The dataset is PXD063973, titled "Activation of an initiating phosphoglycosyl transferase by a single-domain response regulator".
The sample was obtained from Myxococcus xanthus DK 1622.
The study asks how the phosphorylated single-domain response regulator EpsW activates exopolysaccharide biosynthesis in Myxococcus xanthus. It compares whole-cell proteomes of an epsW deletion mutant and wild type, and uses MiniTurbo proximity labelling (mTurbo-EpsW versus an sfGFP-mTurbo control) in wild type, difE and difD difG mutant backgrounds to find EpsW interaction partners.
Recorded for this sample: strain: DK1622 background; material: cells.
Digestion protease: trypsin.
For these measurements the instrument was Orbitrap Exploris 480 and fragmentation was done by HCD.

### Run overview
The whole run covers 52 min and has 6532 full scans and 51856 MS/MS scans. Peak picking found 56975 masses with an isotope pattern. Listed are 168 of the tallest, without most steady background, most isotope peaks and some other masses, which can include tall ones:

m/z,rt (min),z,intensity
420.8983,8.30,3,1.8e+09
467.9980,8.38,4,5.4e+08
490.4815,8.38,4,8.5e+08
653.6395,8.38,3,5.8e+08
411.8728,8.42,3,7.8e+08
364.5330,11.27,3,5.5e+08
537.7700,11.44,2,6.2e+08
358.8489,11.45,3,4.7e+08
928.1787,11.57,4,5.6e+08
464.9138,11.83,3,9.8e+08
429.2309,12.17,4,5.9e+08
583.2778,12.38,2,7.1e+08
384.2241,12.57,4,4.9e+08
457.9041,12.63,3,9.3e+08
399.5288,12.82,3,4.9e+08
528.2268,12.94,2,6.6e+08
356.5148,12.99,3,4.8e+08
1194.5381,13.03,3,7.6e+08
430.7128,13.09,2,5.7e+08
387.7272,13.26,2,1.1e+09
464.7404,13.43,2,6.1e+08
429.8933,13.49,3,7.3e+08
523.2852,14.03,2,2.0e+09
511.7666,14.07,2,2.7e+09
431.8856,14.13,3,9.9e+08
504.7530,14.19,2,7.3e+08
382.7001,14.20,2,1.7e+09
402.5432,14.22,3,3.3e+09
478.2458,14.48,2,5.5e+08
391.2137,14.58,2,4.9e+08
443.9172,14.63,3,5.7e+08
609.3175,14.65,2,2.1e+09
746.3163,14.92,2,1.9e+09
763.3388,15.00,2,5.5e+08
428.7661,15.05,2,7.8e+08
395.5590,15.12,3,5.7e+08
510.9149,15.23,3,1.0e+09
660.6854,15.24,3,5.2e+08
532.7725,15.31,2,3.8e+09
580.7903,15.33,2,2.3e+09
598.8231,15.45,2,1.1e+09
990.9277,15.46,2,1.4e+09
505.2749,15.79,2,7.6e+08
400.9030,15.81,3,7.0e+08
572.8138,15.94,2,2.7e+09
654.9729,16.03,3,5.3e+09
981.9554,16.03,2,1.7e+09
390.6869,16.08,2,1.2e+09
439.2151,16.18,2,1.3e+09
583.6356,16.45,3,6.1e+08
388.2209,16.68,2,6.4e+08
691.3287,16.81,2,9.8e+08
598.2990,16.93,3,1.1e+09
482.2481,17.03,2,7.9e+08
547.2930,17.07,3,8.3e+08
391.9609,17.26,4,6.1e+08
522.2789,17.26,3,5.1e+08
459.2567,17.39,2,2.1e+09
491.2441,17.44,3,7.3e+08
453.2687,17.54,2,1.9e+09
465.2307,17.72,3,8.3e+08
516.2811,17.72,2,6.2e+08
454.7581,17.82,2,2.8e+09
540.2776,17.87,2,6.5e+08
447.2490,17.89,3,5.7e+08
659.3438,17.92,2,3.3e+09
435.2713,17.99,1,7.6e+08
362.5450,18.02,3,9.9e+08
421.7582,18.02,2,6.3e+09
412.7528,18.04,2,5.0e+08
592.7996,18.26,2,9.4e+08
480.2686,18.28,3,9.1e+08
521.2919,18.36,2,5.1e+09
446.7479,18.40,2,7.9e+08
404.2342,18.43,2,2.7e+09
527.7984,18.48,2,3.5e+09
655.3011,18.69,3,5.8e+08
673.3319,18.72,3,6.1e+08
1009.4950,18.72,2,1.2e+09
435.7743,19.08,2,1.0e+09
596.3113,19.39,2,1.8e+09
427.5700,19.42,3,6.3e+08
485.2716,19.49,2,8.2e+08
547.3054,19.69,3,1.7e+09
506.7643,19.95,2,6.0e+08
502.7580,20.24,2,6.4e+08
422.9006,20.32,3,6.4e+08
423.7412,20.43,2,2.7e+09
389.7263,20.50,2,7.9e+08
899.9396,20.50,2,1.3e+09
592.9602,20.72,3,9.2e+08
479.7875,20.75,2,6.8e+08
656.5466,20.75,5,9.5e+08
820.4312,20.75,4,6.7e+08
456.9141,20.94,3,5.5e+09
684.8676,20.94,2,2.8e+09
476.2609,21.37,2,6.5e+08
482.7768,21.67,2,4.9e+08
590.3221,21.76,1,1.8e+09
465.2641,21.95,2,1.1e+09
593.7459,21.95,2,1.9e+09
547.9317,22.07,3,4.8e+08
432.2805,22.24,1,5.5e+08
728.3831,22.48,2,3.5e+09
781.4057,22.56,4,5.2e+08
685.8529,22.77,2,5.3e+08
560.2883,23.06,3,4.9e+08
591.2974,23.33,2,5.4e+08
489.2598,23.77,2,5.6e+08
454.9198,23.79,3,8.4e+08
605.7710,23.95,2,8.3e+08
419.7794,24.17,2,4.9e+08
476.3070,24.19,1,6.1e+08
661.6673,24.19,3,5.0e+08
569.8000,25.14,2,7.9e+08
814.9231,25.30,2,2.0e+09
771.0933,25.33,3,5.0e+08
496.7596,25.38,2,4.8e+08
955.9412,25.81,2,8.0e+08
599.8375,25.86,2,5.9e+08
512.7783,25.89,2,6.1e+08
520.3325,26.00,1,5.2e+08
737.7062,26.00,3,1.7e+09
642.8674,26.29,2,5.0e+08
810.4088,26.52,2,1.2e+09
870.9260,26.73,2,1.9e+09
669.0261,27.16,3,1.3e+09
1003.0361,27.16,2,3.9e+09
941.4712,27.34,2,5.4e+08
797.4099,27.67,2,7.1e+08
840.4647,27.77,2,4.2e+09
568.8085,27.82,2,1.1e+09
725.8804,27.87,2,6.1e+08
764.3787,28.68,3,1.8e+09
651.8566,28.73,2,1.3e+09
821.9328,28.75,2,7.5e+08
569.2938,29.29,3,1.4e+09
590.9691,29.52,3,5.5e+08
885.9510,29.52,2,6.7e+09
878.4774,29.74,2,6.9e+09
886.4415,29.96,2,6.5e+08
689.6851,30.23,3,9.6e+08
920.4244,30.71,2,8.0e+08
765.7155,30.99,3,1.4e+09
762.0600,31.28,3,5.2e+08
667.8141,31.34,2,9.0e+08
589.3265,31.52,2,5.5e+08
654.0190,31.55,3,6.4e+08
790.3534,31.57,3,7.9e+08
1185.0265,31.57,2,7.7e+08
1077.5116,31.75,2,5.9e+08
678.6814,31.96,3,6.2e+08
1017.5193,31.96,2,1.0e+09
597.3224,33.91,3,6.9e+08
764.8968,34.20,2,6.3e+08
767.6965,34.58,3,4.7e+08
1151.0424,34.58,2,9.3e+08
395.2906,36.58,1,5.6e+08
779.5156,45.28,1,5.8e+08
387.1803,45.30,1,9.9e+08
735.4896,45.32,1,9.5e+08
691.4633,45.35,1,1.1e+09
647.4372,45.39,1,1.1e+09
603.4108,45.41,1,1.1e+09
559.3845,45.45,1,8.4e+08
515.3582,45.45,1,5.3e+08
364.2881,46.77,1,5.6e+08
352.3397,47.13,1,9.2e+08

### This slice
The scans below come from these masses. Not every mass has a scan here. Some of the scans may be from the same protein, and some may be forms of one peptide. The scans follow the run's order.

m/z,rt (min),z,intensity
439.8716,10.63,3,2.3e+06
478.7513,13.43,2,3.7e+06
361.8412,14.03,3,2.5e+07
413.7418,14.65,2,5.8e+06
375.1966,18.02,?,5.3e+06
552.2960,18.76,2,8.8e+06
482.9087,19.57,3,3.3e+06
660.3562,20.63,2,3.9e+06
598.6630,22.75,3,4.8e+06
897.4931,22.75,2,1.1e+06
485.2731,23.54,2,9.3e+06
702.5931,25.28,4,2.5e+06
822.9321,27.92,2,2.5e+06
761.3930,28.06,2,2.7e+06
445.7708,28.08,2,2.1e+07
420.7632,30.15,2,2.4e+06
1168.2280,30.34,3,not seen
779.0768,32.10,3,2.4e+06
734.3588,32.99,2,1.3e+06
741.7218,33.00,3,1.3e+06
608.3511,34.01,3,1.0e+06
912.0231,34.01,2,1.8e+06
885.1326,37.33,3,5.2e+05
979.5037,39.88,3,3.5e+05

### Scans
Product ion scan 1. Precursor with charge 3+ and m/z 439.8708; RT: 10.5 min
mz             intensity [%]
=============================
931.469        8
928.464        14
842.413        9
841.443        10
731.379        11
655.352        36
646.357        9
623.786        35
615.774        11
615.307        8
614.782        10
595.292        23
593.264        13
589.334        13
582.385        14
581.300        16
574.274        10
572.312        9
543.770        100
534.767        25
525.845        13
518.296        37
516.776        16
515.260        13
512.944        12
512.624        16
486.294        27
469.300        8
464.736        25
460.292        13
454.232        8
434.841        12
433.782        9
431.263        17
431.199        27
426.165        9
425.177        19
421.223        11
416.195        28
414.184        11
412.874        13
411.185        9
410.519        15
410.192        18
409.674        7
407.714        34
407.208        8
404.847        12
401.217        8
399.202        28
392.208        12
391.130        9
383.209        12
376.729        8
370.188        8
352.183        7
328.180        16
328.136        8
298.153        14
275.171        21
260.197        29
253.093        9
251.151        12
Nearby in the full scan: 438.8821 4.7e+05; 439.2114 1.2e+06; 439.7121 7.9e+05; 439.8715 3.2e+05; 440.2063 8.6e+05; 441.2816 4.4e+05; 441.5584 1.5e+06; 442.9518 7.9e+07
Marked peaks:
- 275.171: y3 +AGK
- 431.263: y5 +GV
- 518.296: y6 +S
- 655.352: y7 +H
- 328.180: y7^2+
- 841.443: y8 +W
- 421.223: y8^2+
- 928.464: y9 +S
- 464.736: y9^2+
- 515.260: y10^2+ +T
- 543.770: y11^2+ +G
- 623.786: y12^2+ +C[Carbamidomethyl]
- 416.195: y12^3+
- 534.767: y11-H2O^2+
- 614.782: y12-H2O^2+
Leading candidate: AC[Carbamidomethyl]GTSWHSGVAGK - high

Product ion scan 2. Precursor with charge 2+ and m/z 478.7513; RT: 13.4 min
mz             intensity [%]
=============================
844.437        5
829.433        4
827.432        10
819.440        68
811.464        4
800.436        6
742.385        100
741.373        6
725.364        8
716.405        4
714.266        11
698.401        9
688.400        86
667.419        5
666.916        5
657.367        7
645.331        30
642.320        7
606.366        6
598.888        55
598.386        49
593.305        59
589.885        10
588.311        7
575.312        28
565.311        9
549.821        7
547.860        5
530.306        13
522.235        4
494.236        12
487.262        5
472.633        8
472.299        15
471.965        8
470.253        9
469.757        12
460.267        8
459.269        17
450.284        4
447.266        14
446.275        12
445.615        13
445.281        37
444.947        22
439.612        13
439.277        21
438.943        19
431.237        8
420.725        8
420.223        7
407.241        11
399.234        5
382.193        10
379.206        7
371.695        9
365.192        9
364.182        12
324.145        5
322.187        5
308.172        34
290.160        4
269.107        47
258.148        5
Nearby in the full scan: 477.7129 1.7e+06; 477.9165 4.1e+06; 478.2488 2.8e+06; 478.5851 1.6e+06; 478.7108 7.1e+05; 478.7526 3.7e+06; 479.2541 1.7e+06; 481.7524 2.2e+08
Marked peaks:
- 446.275: y4
- 575.312: y5 +E
- 688.400: y6 +I
- 819.440: y7 +M
- 269.107: b2 +HM
- 382.193: b3 +I
- 364.182: b3-H2O
Leading candidate: HMIESLAR - high
Apparently also in the isolation window: VHAVEGPPGENGLR (3+), giving b3 308.172, b4 407.241, y4 459.269, y5 588.311, b6 593.305, y6 645.331, y7 742.385, b9 844.437

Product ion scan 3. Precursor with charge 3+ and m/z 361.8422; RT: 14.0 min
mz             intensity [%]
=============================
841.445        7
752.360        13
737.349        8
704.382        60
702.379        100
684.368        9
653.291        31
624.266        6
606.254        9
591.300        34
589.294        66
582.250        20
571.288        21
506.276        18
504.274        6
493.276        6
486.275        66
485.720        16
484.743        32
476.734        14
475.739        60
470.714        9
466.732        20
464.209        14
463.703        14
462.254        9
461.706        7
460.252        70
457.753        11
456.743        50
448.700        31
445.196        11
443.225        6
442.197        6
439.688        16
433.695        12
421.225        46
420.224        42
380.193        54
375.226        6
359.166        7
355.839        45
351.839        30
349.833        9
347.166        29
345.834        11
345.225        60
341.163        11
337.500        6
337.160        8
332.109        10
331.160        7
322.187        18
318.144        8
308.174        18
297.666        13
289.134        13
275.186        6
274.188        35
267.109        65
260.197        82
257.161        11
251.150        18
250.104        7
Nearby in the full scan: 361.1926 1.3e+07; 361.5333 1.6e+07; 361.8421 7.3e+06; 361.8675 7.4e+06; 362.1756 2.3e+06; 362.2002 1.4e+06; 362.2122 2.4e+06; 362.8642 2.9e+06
Marked peaks: -
Leading candidate: unassigned

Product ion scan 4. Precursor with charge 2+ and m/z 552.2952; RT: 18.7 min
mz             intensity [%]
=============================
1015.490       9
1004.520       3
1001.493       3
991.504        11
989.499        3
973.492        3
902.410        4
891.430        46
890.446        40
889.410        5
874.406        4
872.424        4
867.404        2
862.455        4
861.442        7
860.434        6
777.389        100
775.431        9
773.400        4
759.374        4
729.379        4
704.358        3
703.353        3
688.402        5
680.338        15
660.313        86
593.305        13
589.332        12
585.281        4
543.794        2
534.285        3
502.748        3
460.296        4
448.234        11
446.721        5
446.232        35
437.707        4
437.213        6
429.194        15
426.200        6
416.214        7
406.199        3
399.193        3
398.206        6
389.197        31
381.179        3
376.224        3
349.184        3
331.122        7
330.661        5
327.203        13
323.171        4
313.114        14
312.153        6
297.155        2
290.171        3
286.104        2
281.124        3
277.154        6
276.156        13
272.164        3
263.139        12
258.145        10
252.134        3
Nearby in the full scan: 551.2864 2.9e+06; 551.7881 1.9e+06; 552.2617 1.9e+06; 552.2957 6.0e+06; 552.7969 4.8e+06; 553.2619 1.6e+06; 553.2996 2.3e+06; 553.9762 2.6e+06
Marked peaks:
- 349.184: y3 +SSR
- 446.232: y4 +P
- 593.305: y5 +F
- 297.155: y5^2+
- 680.338: y6 +S
- 777.389: y7 +P
- 389.197: y7^2+
- 891.430: y8 +N
- 1004.520: y9 +L
- 327.203: b3 +VLN
- 759.374: y7-H2O
- 874.406: y8-NH3
- 437.213: y8-H2O^2+
- 437.707: y8-NH3^2+
Leading candidate: VLNPSFPSSR - high
Apparently also in the isolation window: GGESIPDLC[Carbamidomethyl]R (2+), giving b4 331.122, y3 448.234, y5 660.313, y6 773.400, y7 860.434

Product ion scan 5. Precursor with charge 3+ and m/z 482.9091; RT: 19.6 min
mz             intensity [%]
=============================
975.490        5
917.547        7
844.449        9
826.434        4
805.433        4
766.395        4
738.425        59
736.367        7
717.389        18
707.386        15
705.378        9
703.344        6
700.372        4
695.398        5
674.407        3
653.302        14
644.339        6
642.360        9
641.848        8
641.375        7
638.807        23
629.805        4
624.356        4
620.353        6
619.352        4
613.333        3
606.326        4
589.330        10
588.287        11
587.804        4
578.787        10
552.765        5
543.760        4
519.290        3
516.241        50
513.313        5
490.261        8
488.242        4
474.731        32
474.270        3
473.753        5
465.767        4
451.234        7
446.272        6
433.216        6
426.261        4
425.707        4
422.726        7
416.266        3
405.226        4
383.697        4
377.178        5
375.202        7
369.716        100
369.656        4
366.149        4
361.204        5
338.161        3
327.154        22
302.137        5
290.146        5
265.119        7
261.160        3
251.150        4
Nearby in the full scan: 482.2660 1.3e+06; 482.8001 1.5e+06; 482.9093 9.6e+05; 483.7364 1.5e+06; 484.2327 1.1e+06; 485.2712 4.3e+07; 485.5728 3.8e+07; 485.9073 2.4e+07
Marked peaks:
- 416.266: y4
- 620.353: y6 +GF
- 707.386: y7 +S
- 844.449: y8 +H
- 422.726: y8^2+
- 975.490: y9 +M
- 488.242: y9^2+
- 552.765: y10^2+ +E
- 588.287: y11^2+ +A
- 638.807: y12^2+ +T
- 516.241: b10^2+
- 826.434: y8-H2O
- 543.760: y10-H2O^2+
- 629.805: y12-H2O^2+
- 302.137: internal-TAE
Leading candidate: AVTAEMHSGFGALR - high

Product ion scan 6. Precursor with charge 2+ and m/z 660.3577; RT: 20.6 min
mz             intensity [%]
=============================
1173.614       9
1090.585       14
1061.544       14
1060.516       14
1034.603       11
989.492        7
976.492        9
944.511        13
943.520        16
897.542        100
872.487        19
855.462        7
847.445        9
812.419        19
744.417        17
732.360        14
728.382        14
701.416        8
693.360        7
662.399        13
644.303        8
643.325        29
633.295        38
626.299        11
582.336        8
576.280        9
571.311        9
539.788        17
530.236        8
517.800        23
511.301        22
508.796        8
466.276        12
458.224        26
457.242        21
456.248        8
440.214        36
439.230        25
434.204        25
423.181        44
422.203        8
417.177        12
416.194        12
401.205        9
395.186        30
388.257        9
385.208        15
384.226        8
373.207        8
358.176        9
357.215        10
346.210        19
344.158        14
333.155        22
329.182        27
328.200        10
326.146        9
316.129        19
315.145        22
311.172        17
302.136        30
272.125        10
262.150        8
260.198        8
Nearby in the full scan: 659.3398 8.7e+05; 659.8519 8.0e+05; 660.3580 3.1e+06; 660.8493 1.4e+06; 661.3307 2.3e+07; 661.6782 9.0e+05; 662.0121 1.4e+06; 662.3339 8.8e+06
Marked peaks:
- 260.198: y2 +LK
- 388.257: y4 +GA
- 701.416: y7 +ALE
- 897.542: y9 +PV
- 1034.603: y10 +H
- 517.800: y10^2+
- 423.181: b4
- 989.492: b10
- 1060.516: b11 +A
- 1173.614: b12 +L
- 508.796: y10-H2O^2+
- 395.186: a4
Leading candidate: GPMHPVALEGALK - high

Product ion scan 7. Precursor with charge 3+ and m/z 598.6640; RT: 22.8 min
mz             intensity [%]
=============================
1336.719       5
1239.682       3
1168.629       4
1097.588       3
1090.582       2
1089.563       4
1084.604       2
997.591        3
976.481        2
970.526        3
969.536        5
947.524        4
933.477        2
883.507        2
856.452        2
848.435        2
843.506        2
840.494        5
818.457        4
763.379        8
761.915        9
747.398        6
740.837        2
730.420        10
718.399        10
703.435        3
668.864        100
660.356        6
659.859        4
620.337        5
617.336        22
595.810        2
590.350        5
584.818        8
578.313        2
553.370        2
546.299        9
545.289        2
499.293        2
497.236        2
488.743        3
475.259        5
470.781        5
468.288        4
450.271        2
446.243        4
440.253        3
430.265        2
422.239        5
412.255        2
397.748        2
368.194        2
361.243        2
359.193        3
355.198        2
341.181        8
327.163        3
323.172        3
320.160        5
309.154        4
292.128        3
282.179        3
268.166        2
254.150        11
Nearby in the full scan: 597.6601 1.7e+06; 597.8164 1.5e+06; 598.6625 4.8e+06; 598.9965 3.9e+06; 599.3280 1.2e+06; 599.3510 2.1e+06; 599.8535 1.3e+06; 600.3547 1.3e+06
Marked peaks:
- 361.243: y3 +LTK
- 590.350: y5 +TQ
- 703.435: y6 +L
- 840.494: y7 +H
- 969.536: y8 +E
- 1097.588: y9 +Q
- 1168.629: y10 +A
- 584.818: y10^2+
- 620.337: y11^2+ +A
- 1336.719: y12 +P
- 668.864: y12^2+
- 718.399: y13^2+ +V
- 761.915: y14^2+ +S
- 818.457: y15^2+ +L
- 359.193: b4
- 659.859: y12-H2O^2+
- 660.356: y12-NH3^2+
- 254.150: b3-H2O
- 341.181: b4-H2O
- 440.253: b5-H2O
- 268.166: internal-VPA
- 368.194: internal-PAAQ
- 497.236: internal-PAAQE
Leading candidate: GTLSVPAAQEHLTQLTK - high
Apparently also in the isolation window: LSGPLLAAGATAR (2+), giving b4 355.198, y5 475.259, y6 546.299, y7 617.336, y8 730.420, y9 843.506, y12 1084.604

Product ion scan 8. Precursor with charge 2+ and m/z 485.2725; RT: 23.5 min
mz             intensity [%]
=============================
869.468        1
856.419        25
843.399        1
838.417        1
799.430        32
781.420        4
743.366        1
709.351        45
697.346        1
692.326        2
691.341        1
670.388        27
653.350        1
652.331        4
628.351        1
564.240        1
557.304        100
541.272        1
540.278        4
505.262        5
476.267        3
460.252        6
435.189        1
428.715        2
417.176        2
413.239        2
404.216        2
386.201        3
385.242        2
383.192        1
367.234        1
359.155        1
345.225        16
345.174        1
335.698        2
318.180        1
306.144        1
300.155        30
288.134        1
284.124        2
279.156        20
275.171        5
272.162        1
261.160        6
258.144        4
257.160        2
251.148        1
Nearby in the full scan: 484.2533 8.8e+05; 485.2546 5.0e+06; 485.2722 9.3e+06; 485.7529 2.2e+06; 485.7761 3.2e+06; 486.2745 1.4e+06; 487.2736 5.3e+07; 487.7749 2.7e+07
Marked peaks:
- 345.225: y3 +AVR
- 460.252: y4 +D
- 557.304: y5 +P
- 279.156: y5^2+
- 670.388: y6 +L
- 335.698: y6^2+
- 799.430: y7 +E
- 300.155: b3 +GLE
- 413.239: b4 +L
- 257.160: y2-NH3
- 540.278: y5-NH3
- 781.420: y7-H2O
- 272.162: a3
- 385.242: a4
- 476.267: p-H2O^2+
- 284.124: internal-PDA
- 383.192: internal-PDAV
Leading candidate: GLELPDAVR - high
Apparently also in the isolation window: IFGFTEQK (2+), giving b2 261.160, y2 275.171, b3 318.180, y3 404.216, y4 505.262, y5 652.331, y6 709.351, y7 856.419

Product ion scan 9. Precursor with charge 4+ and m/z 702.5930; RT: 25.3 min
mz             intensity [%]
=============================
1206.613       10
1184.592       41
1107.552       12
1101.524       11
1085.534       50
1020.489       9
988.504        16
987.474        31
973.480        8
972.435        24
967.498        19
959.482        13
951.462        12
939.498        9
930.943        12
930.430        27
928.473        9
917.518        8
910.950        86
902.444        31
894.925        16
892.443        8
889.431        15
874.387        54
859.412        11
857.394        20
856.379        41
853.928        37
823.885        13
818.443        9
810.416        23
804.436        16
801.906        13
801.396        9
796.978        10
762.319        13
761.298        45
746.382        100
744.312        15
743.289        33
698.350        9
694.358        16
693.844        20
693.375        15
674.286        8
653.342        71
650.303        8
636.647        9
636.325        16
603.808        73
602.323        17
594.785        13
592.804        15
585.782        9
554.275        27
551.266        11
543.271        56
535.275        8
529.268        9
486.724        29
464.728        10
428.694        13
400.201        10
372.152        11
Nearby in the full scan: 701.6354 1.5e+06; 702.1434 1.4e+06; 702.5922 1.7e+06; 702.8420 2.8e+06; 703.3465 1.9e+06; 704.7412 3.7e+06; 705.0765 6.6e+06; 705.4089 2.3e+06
Marked peaks: -
Leading candidate: unassigned

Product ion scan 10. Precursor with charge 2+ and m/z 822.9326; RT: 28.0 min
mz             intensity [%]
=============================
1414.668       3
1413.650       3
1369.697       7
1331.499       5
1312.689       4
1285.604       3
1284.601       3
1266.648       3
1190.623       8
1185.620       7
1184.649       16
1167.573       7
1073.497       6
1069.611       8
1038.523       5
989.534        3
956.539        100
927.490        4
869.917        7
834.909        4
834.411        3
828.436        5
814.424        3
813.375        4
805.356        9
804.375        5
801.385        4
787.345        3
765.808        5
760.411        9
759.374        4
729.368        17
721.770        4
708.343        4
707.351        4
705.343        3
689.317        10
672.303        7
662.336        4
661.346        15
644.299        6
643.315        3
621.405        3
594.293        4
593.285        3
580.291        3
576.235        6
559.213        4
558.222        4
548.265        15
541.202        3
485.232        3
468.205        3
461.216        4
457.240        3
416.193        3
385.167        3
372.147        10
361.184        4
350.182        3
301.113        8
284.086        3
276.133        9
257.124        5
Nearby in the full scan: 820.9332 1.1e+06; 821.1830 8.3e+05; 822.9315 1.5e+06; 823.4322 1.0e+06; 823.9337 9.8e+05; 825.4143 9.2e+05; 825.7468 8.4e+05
Marked peaks:
- 548.265: y5
- 661.346: y6 +L
- 760.411: y7 +V
- 956.539: y9 +PV
- 1069.611: y10 +I
- 1369.697: y13 +GQD
- 276.133: b3 +GFA
- 461.216: b5 +GQ
- 576.235: b6 +D
- 689.317: b7 +I
- 1184.649: b12
- 1312.689: b13 +Q
- 558.222: b6-H2O
- 559.213: b6-NH3
- 672.303: b7-NH3
- 814.424: p-NH3^2+
- 257.124: internal-AGQ
- 301.113: internal-GQD
- 372.147: internal-AGQD
Leading candidate: GFAGQDIPVVLSQEGK - high

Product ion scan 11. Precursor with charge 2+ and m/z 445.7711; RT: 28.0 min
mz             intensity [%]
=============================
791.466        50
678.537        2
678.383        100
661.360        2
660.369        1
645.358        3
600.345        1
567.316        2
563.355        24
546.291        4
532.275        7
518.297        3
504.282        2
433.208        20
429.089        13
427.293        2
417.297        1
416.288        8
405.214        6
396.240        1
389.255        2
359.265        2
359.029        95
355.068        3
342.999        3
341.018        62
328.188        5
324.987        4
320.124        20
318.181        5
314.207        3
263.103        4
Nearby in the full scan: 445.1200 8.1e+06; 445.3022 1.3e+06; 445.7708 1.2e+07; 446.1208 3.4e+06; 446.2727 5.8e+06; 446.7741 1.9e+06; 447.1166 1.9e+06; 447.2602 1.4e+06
Marked peaks:
- 359.265: y3 +LVK
- 416.288: y4 +G
- 563.355: y5 +F
- 678.383: y6 +D
- 791.466: y7 +L
- 396.240: y7^2+
- 328.188: b3 +VLD
- 532.275: b5 +FG
- 645.358: b6 +L
- 660.369: y6-H2O
- 661.360: y6-NH3
- 504.282: a5
- 263.103: internal-DF
- 318.181: internal-FGL
- 320.124: internal-DFG
- 433.208: internal-LDFG
Leading candidate: VLDFGLVK - high

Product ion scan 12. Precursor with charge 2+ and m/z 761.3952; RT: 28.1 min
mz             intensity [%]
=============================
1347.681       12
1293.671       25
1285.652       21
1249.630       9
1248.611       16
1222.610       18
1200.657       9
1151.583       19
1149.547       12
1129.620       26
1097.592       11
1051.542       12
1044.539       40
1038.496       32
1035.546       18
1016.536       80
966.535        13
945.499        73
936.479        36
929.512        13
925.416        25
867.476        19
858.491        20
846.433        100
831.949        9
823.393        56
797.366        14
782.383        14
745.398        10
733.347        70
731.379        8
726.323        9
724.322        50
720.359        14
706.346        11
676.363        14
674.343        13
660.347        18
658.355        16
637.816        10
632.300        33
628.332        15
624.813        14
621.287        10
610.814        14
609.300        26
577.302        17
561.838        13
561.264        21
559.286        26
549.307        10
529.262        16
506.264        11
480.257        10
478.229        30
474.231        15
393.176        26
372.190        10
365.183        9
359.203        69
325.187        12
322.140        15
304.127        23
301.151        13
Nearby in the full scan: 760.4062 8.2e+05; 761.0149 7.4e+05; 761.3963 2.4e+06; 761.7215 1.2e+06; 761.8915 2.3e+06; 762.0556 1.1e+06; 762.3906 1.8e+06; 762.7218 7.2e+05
Marked peaks:
- 359.203: y3 +PSR
- 474.231: y4 +D
- 561.264: y5 +S
- 632.300: y6 +A
- 733.347: y7 +T
- 846.433: y8 +L
- 945.499: y9 +V
- 1016.536: y10 +A
- 1129.620: y11 +L
- 1200.657: y12 +A
- 322.140: b3 +GTY
- 393.176: b4 +A
- 506.264: b5 +L
- 577.302: b6 +A
- 676.363: b7 +V
- 1347.681: b14
- 304.127: b3-H2O
- 559.286: b6-H2O
- 658.355: b7-H2O
- 365.183: a4
Leading candidate: GTYALAVLTASDPSR - high
Apparently also in the isolation window: TQAALLQAMQEYR (2+), giving b3 301.151, b4 372.190, y5 726.323, y6 797.366, y7 925.416, y8 1038.496, y9 1151.583

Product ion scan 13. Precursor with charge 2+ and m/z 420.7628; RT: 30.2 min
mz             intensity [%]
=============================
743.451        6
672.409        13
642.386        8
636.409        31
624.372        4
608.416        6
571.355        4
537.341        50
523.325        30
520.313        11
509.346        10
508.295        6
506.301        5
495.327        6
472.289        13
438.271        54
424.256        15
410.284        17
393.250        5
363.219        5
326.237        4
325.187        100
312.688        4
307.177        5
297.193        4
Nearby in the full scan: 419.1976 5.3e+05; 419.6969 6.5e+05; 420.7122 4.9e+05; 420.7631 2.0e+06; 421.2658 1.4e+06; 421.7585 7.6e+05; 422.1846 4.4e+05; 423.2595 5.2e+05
Marked peaks: -
Leading candidate: unknown

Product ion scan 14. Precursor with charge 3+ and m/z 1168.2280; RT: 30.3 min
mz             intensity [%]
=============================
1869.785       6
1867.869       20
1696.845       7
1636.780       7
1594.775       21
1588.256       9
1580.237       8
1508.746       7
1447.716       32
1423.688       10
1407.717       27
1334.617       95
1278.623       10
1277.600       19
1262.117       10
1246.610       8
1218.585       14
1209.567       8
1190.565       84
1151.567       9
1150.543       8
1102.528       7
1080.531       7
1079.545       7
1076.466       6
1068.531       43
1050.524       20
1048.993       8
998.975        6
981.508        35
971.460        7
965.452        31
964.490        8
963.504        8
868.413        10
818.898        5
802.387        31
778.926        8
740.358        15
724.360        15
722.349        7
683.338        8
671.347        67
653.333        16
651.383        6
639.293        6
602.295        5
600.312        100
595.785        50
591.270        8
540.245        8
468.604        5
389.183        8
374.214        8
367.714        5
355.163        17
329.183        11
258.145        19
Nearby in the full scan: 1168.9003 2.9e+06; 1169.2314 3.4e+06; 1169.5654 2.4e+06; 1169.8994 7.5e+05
Marked peaks:
- 374.214: y3 +QAR
- 600.312: y5 +PE
- 671.347: y6 +A
- 802.387: y7 +M
- 965.452: y8 +Y
- 1190.565: y10 +PQ
- 595.785: y10^2+
- 1277.600: y11 +S
- 639.293: y11^2+
- 1334.617: y12 +G
- 1447.716: y13 +L
- 724.360: y13^2+
- 1594.775: y14 +F
- 258.145: b3 +SVA
- 329.183: b4 +A
- 683.338: b7 +PQE
- 740.358: b8 +G
- 868.413: b9 +Q
- 981.508: b10 +L
- 1068.531: b11 +S
- 1407.717: b14 +PEI
- 1508.746: b15 +T
- 653.333: y6-H2O
- 1209.567: y22-NH3^2+
- 722.349: b8-H2O
- 963.504: b10-H2O
- 1050.524: b11-H2O
- 355.163: internal-PQE
- 389.183: internal-PQY
- 540.245: internal-PQEGQ
Leading candidate: SVAAPQEGQLSPEITQNGTFLGSPQYMAPEQAR - fairly high

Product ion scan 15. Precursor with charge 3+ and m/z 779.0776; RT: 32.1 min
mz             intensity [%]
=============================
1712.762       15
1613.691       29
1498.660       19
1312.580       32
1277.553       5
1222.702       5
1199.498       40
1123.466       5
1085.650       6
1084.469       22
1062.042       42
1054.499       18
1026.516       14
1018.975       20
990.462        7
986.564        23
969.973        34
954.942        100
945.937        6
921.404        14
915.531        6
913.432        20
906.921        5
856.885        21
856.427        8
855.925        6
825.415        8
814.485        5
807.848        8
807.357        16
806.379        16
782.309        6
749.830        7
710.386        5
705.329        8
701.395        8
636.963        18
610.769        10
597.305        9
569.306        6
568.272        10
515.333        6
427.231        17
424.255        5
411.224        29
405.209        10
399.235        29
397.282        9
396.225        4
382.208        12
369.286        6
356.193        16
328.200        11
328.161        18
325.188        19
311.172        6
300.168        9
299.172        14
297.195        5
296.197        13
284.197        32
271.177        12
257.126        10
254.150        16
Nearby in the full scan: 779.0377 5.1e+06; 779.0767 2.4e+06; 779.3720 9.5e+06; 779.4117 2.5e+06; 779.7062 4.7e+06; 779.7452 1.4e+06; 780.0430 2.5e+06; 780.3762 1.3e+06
Marked peaks:
- 515.333: y4
- 701.395: y6 +AD
- 814.485: y7 +L
- 915.531: y8 +T
- 986.564: y9 +A
- 1085.650: y10 +V
- 1222.702: y11 +H
- 855.925: y15^2+
- 913.432: y16^2+ +D
- 969.973: y17^2+ +I
- 1026.516: y18^2+ +I
- 1062.042: y19^2+ +A
- 284.197: b3 +VIA
- 397.282: b4 +I
- 271.177: y2-NH3
- 399.235: y7-NH3^2+
- 369.286: a4
- 856.427: y15^2+ 13C
Leading candidate: VIAIIDEDDEHVATLADQVIR - high
Apparently also in the isolation window: AGVAGAPVVDWLDYDTHYTER (3+), giving b4 299.172, b5 356.193, y3 405.209, b6 427.231, y4 568.272, y6 806.379, y7 921.404, y8 1084.469, y9 1199.498, y10 1312.580, y11 1498.660, y12 1613.691, y13 1712.762

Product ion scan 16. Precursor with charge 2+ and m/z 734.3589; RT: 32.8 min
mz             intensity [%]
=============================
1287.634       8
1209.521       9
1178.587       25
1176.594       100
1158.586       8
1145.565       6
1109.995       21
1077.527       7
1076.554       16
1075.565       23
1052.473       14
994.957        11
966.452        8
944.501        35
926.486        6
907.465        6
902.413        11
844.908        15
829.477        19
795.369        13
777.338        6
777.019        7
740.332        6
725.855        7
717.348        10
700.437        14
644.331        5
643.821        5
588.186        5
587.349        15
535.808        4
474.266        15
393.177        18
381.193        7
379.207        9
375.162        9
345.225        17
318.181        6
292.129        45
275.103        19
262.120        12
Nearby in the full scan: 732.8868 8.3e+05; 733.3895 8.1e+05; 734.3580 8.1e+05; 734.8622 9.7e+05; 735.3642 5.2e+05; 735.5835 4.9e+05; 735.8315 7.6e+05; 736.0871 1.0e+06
Marked peaks:
- 345.225: y3 +GLR
- 474.266: y4 +E
- 587.349: y5 +L
- 700.437: y6 +L
- 829.477: y7 +E
- 944.501: y8 +D
- 1176.594: y10 +TM
- 292.129: b2 +YQ
- 393.177: b3 +T
- 926.486: y8-H2O
- 1158.586: y10-H2O
- 1287.634: y11-NH3
- 643.821: y11-H2O^2+
- 275.103: b2-NH3
- 375.162: b3-H2O
- 725.855: p-NH3^2+
Leading candidate: YQTMDELLEGLR - high

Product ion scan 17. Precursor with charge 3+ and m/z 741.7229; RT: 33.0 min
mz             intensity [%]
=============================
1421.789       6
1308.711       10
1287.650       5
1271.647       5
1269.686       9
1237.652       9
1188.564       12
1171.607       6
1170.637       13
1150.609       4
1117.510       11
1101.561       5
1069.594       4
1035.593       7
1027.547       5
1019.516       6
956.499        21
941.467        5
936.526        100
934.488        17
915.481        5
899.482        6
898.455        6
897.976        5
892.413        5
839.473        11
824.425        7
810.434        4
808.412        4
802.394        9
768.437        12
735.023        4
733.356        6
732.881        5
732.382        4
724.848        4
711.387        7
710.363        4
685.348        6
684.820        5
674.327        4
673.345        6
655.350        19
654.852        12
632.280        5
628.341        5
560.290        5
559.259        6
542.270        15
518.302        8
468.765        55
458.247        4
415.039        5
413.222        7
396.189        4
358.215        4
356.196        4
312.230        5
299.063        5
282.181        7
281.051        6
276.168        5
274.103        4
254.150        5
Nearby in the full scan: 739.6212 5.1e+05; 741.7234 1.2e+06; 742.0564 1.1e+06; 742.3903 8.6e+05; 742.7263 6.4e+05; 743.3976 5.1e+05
Marked peaks:
- 276.168: y2 +TR
- 542.270: y4 +EH
- 655.350: y5 +L
- 768.437: y6 +L
- 839.473: y7 +A
- 936.526: y8 +P
- 468.765: y8^2+
- 1035.593: y9 +V
- 518.302: y9^2+
- 1150.609: y10 +D
- 1237.652: y11 +S
- 1308.711: y12 +A
- 654.852: y12^2+
- 1421.789: y13 +L
- 711.387: y13^2+
- 934.488: y17^2+
- 356.196: b4
- 413.222: b5 +G
- 802.394: b8 +QNF
- 915.481: b9 +L
- 1188.564: b12 +ASD
- 1287.650: b13 +V
- 396.189: b5-NH3
- 898.455: b9-NH3
- 274.103: internal-ASD
- 282.181: internal-PAL
Leading candidate: GLGQGQNFLASDVPALLEHTR - high

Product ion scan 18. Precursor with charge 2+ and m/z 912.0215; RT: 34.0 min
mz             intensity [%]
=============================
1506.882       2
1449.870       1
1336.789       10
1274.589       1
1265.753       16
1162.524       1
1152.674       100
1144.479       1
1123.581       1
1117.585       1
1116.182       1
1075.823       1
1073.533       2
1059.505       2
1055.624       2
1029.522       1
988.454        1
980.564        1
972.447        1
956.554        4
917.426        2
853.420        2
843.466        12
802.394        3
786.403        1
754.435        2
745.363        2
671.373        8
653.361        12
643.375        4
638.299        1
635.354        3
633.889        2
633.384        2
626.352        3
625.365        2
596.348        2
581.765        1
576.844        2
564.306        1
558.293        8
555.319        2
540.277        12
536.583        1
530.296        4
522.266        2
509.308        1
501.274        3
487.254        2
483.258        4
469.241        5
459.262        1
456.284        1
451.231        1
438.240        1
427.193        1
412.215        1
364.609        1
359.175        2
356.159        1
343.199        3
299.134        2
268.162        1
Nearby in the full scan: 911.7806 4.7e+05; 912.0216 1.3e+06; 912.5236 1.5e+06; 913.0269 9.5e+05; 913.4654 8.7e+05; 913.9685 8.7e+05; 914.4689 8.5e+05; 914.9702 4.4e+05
Marked peaks:
- 843.466: y9
- 956.554: y10 +L
- 1055.624: y11 +V
- 1152.674: y12 +P
- 576.844: y12^2+
- 1265.753: y13 +L
- 633.384: y13^2+
- 1336.789: y14 +A
- 1449.870: y15 +L
- 1506.882: y16 +G
- 487.254: b6
- 558.293: b7 +A
- 671.373: b8 +L
- 980.564: b11 +PVL
- 299.134: b4-H2O
- 356.159: b5-H2O
- 469.241: b6-H2O
- 540.277: b7-H2O
- 653.361: b8-H2O
- 530.296: a7
- 643.375: a8
- 343.199: internal-ATGL
- 633.889: y13^2+ 13C
Leading candidate: GSATGLALPVLPTAAVASAR - fairly high

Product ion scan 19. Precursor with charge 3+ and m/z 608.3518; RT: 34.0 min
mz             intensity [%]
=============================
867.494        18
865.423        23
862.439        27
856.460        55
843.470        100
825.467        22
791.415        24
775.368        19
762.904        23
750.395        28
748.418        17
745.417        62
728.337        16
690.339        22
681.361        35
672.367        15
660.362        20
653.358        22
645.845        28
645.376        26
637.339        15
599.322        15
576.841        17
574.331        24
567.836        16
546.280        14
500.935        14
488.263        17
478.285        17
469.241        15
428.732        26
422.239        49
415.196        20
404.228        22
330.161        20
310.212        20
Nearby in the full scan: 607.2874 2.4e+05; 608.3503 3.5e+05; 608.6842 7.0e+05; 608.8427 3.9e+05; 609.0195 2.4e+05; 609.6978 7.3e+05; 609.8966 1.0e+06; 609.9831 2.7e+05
Marked peaks:
- 404.228: y4
- 574.331: y6 +AV
- 843.470: y9 +PTA
- 422.239: y9^2+
- 576.841: y12^2+ +PVL
- 867.494: b10
- 825.467: y9-H2O
- 567.836: y12-H2O^2+
- 469.241: b6-H2O
- 653.358: b8-H2O
- 310.212: internal-LPV
Leading candidate: GSATGLALPVLPTAAVASAR - fairly high

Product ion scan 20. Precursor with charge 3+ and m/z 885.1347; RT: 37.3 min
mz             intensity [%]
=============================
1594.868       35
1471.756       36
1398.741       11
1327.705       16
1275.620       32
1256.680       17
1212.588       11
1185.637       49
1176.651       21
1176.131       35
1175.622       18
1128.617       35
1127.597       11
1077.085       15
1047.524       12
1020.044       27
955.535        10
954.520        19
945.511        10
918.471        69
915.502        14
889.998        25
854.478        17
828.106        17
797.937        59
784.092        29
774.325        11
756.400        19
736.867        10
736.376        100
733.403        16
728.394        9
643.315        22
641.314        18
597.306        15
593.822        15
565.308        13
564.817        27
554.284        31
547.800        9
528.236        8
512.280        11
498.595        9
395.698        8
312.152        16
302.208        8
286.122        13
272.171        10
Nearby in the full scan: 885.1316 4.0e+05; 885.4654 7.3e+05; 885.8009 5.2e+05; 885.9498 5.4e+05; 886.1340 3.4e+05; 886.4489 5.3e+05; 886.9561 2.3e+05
Marked peaks:
- 272.171: y2 +PR
- 733.403: y6
- 1128.617: y10
- 564.817: y10^2+
- 1185.637: y11 +G
- 1256.680: y12 +A
- 1327.705: y13 +A
- 1398.741: y14 +A
- 1594.868: y16 +PV
- 797.937: y16^2+
- 854.478: y17^2+ +L
- 889.998: y18^2+ +A
- 954.520: y19^2+ +E
- 1020.044: y20^2+ +M
- 1175.622: y23^2+ +PTL
- 784.092: y23^3+
- 945.511: y19-H2O^2+
- 286.122: b3-H2O
- 597.306: b6-H2O
- 643.315: internal-PTLMEA
- 1176.131: y23^2+ 13C
Leading candidate: ATMPTLMEALPVAAAGPANLDAFKPR - high

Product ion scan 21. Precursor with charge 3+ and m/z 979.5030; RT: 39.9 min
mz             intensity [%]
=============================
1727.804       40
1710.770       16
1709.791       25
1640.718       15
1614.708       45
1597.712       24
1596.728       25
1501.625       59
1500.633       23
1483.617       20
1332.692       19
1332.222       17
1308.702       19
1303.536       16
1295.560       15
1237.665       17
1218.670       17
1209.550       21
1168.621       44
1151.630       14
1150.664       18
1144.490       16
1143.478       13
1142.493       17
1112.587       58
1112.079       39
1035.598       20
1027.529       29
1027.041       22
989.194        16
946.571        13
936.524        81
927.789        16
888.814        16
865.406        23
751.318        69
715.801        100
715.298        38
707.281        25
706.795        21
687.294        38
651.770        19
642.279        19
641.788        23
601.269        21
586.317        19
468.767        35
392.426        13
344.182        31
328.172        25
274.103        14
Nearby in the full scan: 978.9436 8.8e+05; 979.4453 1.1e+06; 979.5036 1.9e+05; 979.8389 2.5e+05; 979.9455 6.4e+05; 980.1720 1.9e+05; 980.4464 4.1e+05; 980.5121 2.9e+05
Against scan 17, this peptide measures about 713.34 Da heavier. Recurring here: scan 17's y8, y8^2+, y9, y11 and y12.
Marked peaks:
- 936.524: y8
- 468.767: y8^2+
- 1035.598: y9 +V
- 1237.665: y11 +SD
- 1308.702: y12 +A
- 1027.041: y19^2+
- 1112.079: y21^2+ +GL
- 1168.621: y22^2+ +L
- 1332.222: y25^2+ +PMV
- 274.103: b3 +DAS
- 601.269: b6 +PMV
- 328.172: internal-PMV
- 1112.587: y21^2+ 13C
Leading candidate: DASPMVLGLGQGQNFLASDVPALLEHTR - fairly high

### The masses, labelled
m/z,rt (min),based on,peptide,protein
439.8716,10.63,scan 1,AC[Carbamidomethyl]GTSWHSGVAGK,glmS
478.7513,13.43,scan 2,HMIESLAR,glmS
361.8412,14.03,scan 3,unlabelled,-
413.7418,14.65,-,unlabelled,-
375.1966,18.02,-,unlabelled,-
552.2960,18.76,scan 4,VLNPSFPSSR,non-specific serine/threonine protein kinase (Q1D8X6)
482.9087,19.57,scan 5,AVTAEMHSGFGALR,Glutathione S-transferase domain protein (Q1DDY8)
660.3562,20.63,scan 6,GPMHPVALEGALK,glmS
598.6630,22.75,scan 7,GTLSVPAAQEHLTQLTK,glmS
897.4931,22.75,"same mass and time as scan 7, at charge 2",GTLSVPAAQEHLTQLTK,glmS
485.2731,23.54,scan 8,GLELPDAVR,glmS
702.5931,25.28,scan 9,unlabelled,-
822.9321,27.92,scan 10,GFAGQDIPVVLSQEGK,Putative glutamine amidotransferase domain-containing protein (Q1D023)
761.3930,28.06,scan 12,GTYALAVLTASDPSR,glmS
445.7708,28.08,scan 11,VLDFGLVK,non-specific serine/threonine protein kinase (Q1D8X6)
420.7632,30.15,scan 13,unlabelled,-
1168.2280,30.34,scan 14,SVAAPQEGQLSPEITQNGTFLGSPQYMAPEQAR,non-specific serine/threonine protein kinase (Q1D8X6)
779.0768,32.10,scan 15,VIAIIDEDDEHVATLADQVIR,glmS
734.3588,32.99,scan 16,YQTMDELLEGLR,non-specific serine/threonine protein kinase (Q1D8X6)
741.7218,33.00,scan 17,GLGQGQNFLASDVPALLEHTR,glmS
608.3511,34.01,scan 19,GSATGLALPVLPTAAVASAR,non-specific serine/threonine protein kinase (Q1D8X6)
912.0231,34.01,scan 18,GSATGLALPVLPTAAVASAR,non-specific serine/threonine protein kinase (Q1D8X6)
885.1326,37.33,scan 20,ATMPTLMEALPVAAAGPANLDAFKPR,Putative glutamine amidotransferase domain-containing protein (Q1D023)
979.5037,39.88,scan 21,DASPMVLGLGQGQNFLASDVPALLEHTR,glmS

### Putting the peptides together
- Scans 1, 2, 6, 7, 8, 12, 15, 17 and 21: 9 peptides of Glutamine--fructose-6-phosphate aminotransferase [isomerizing] (glmS, Q1DCI0). These scans cover residues 138-146, 154-168, 174-201, 300-320, 424-440, 474-486 and 546-566 of its 611 residues.
- Scans 4, 11, 14, 16, 18 and 19: 5 peptides of non-specific serine/threonine protein kinase (MXAN_2680, Q1D8X6). These scans cover residues 59-68, 174-214, 289-300 and 567-586 of its 685 residues.
- Scans 10 and 20: 2 peptides of Putative glutamine amidotransferase domain-containing protein (MXAN_5863, Q1D023). These scans cover residues 248-263 and 440-465 of its 759 residues.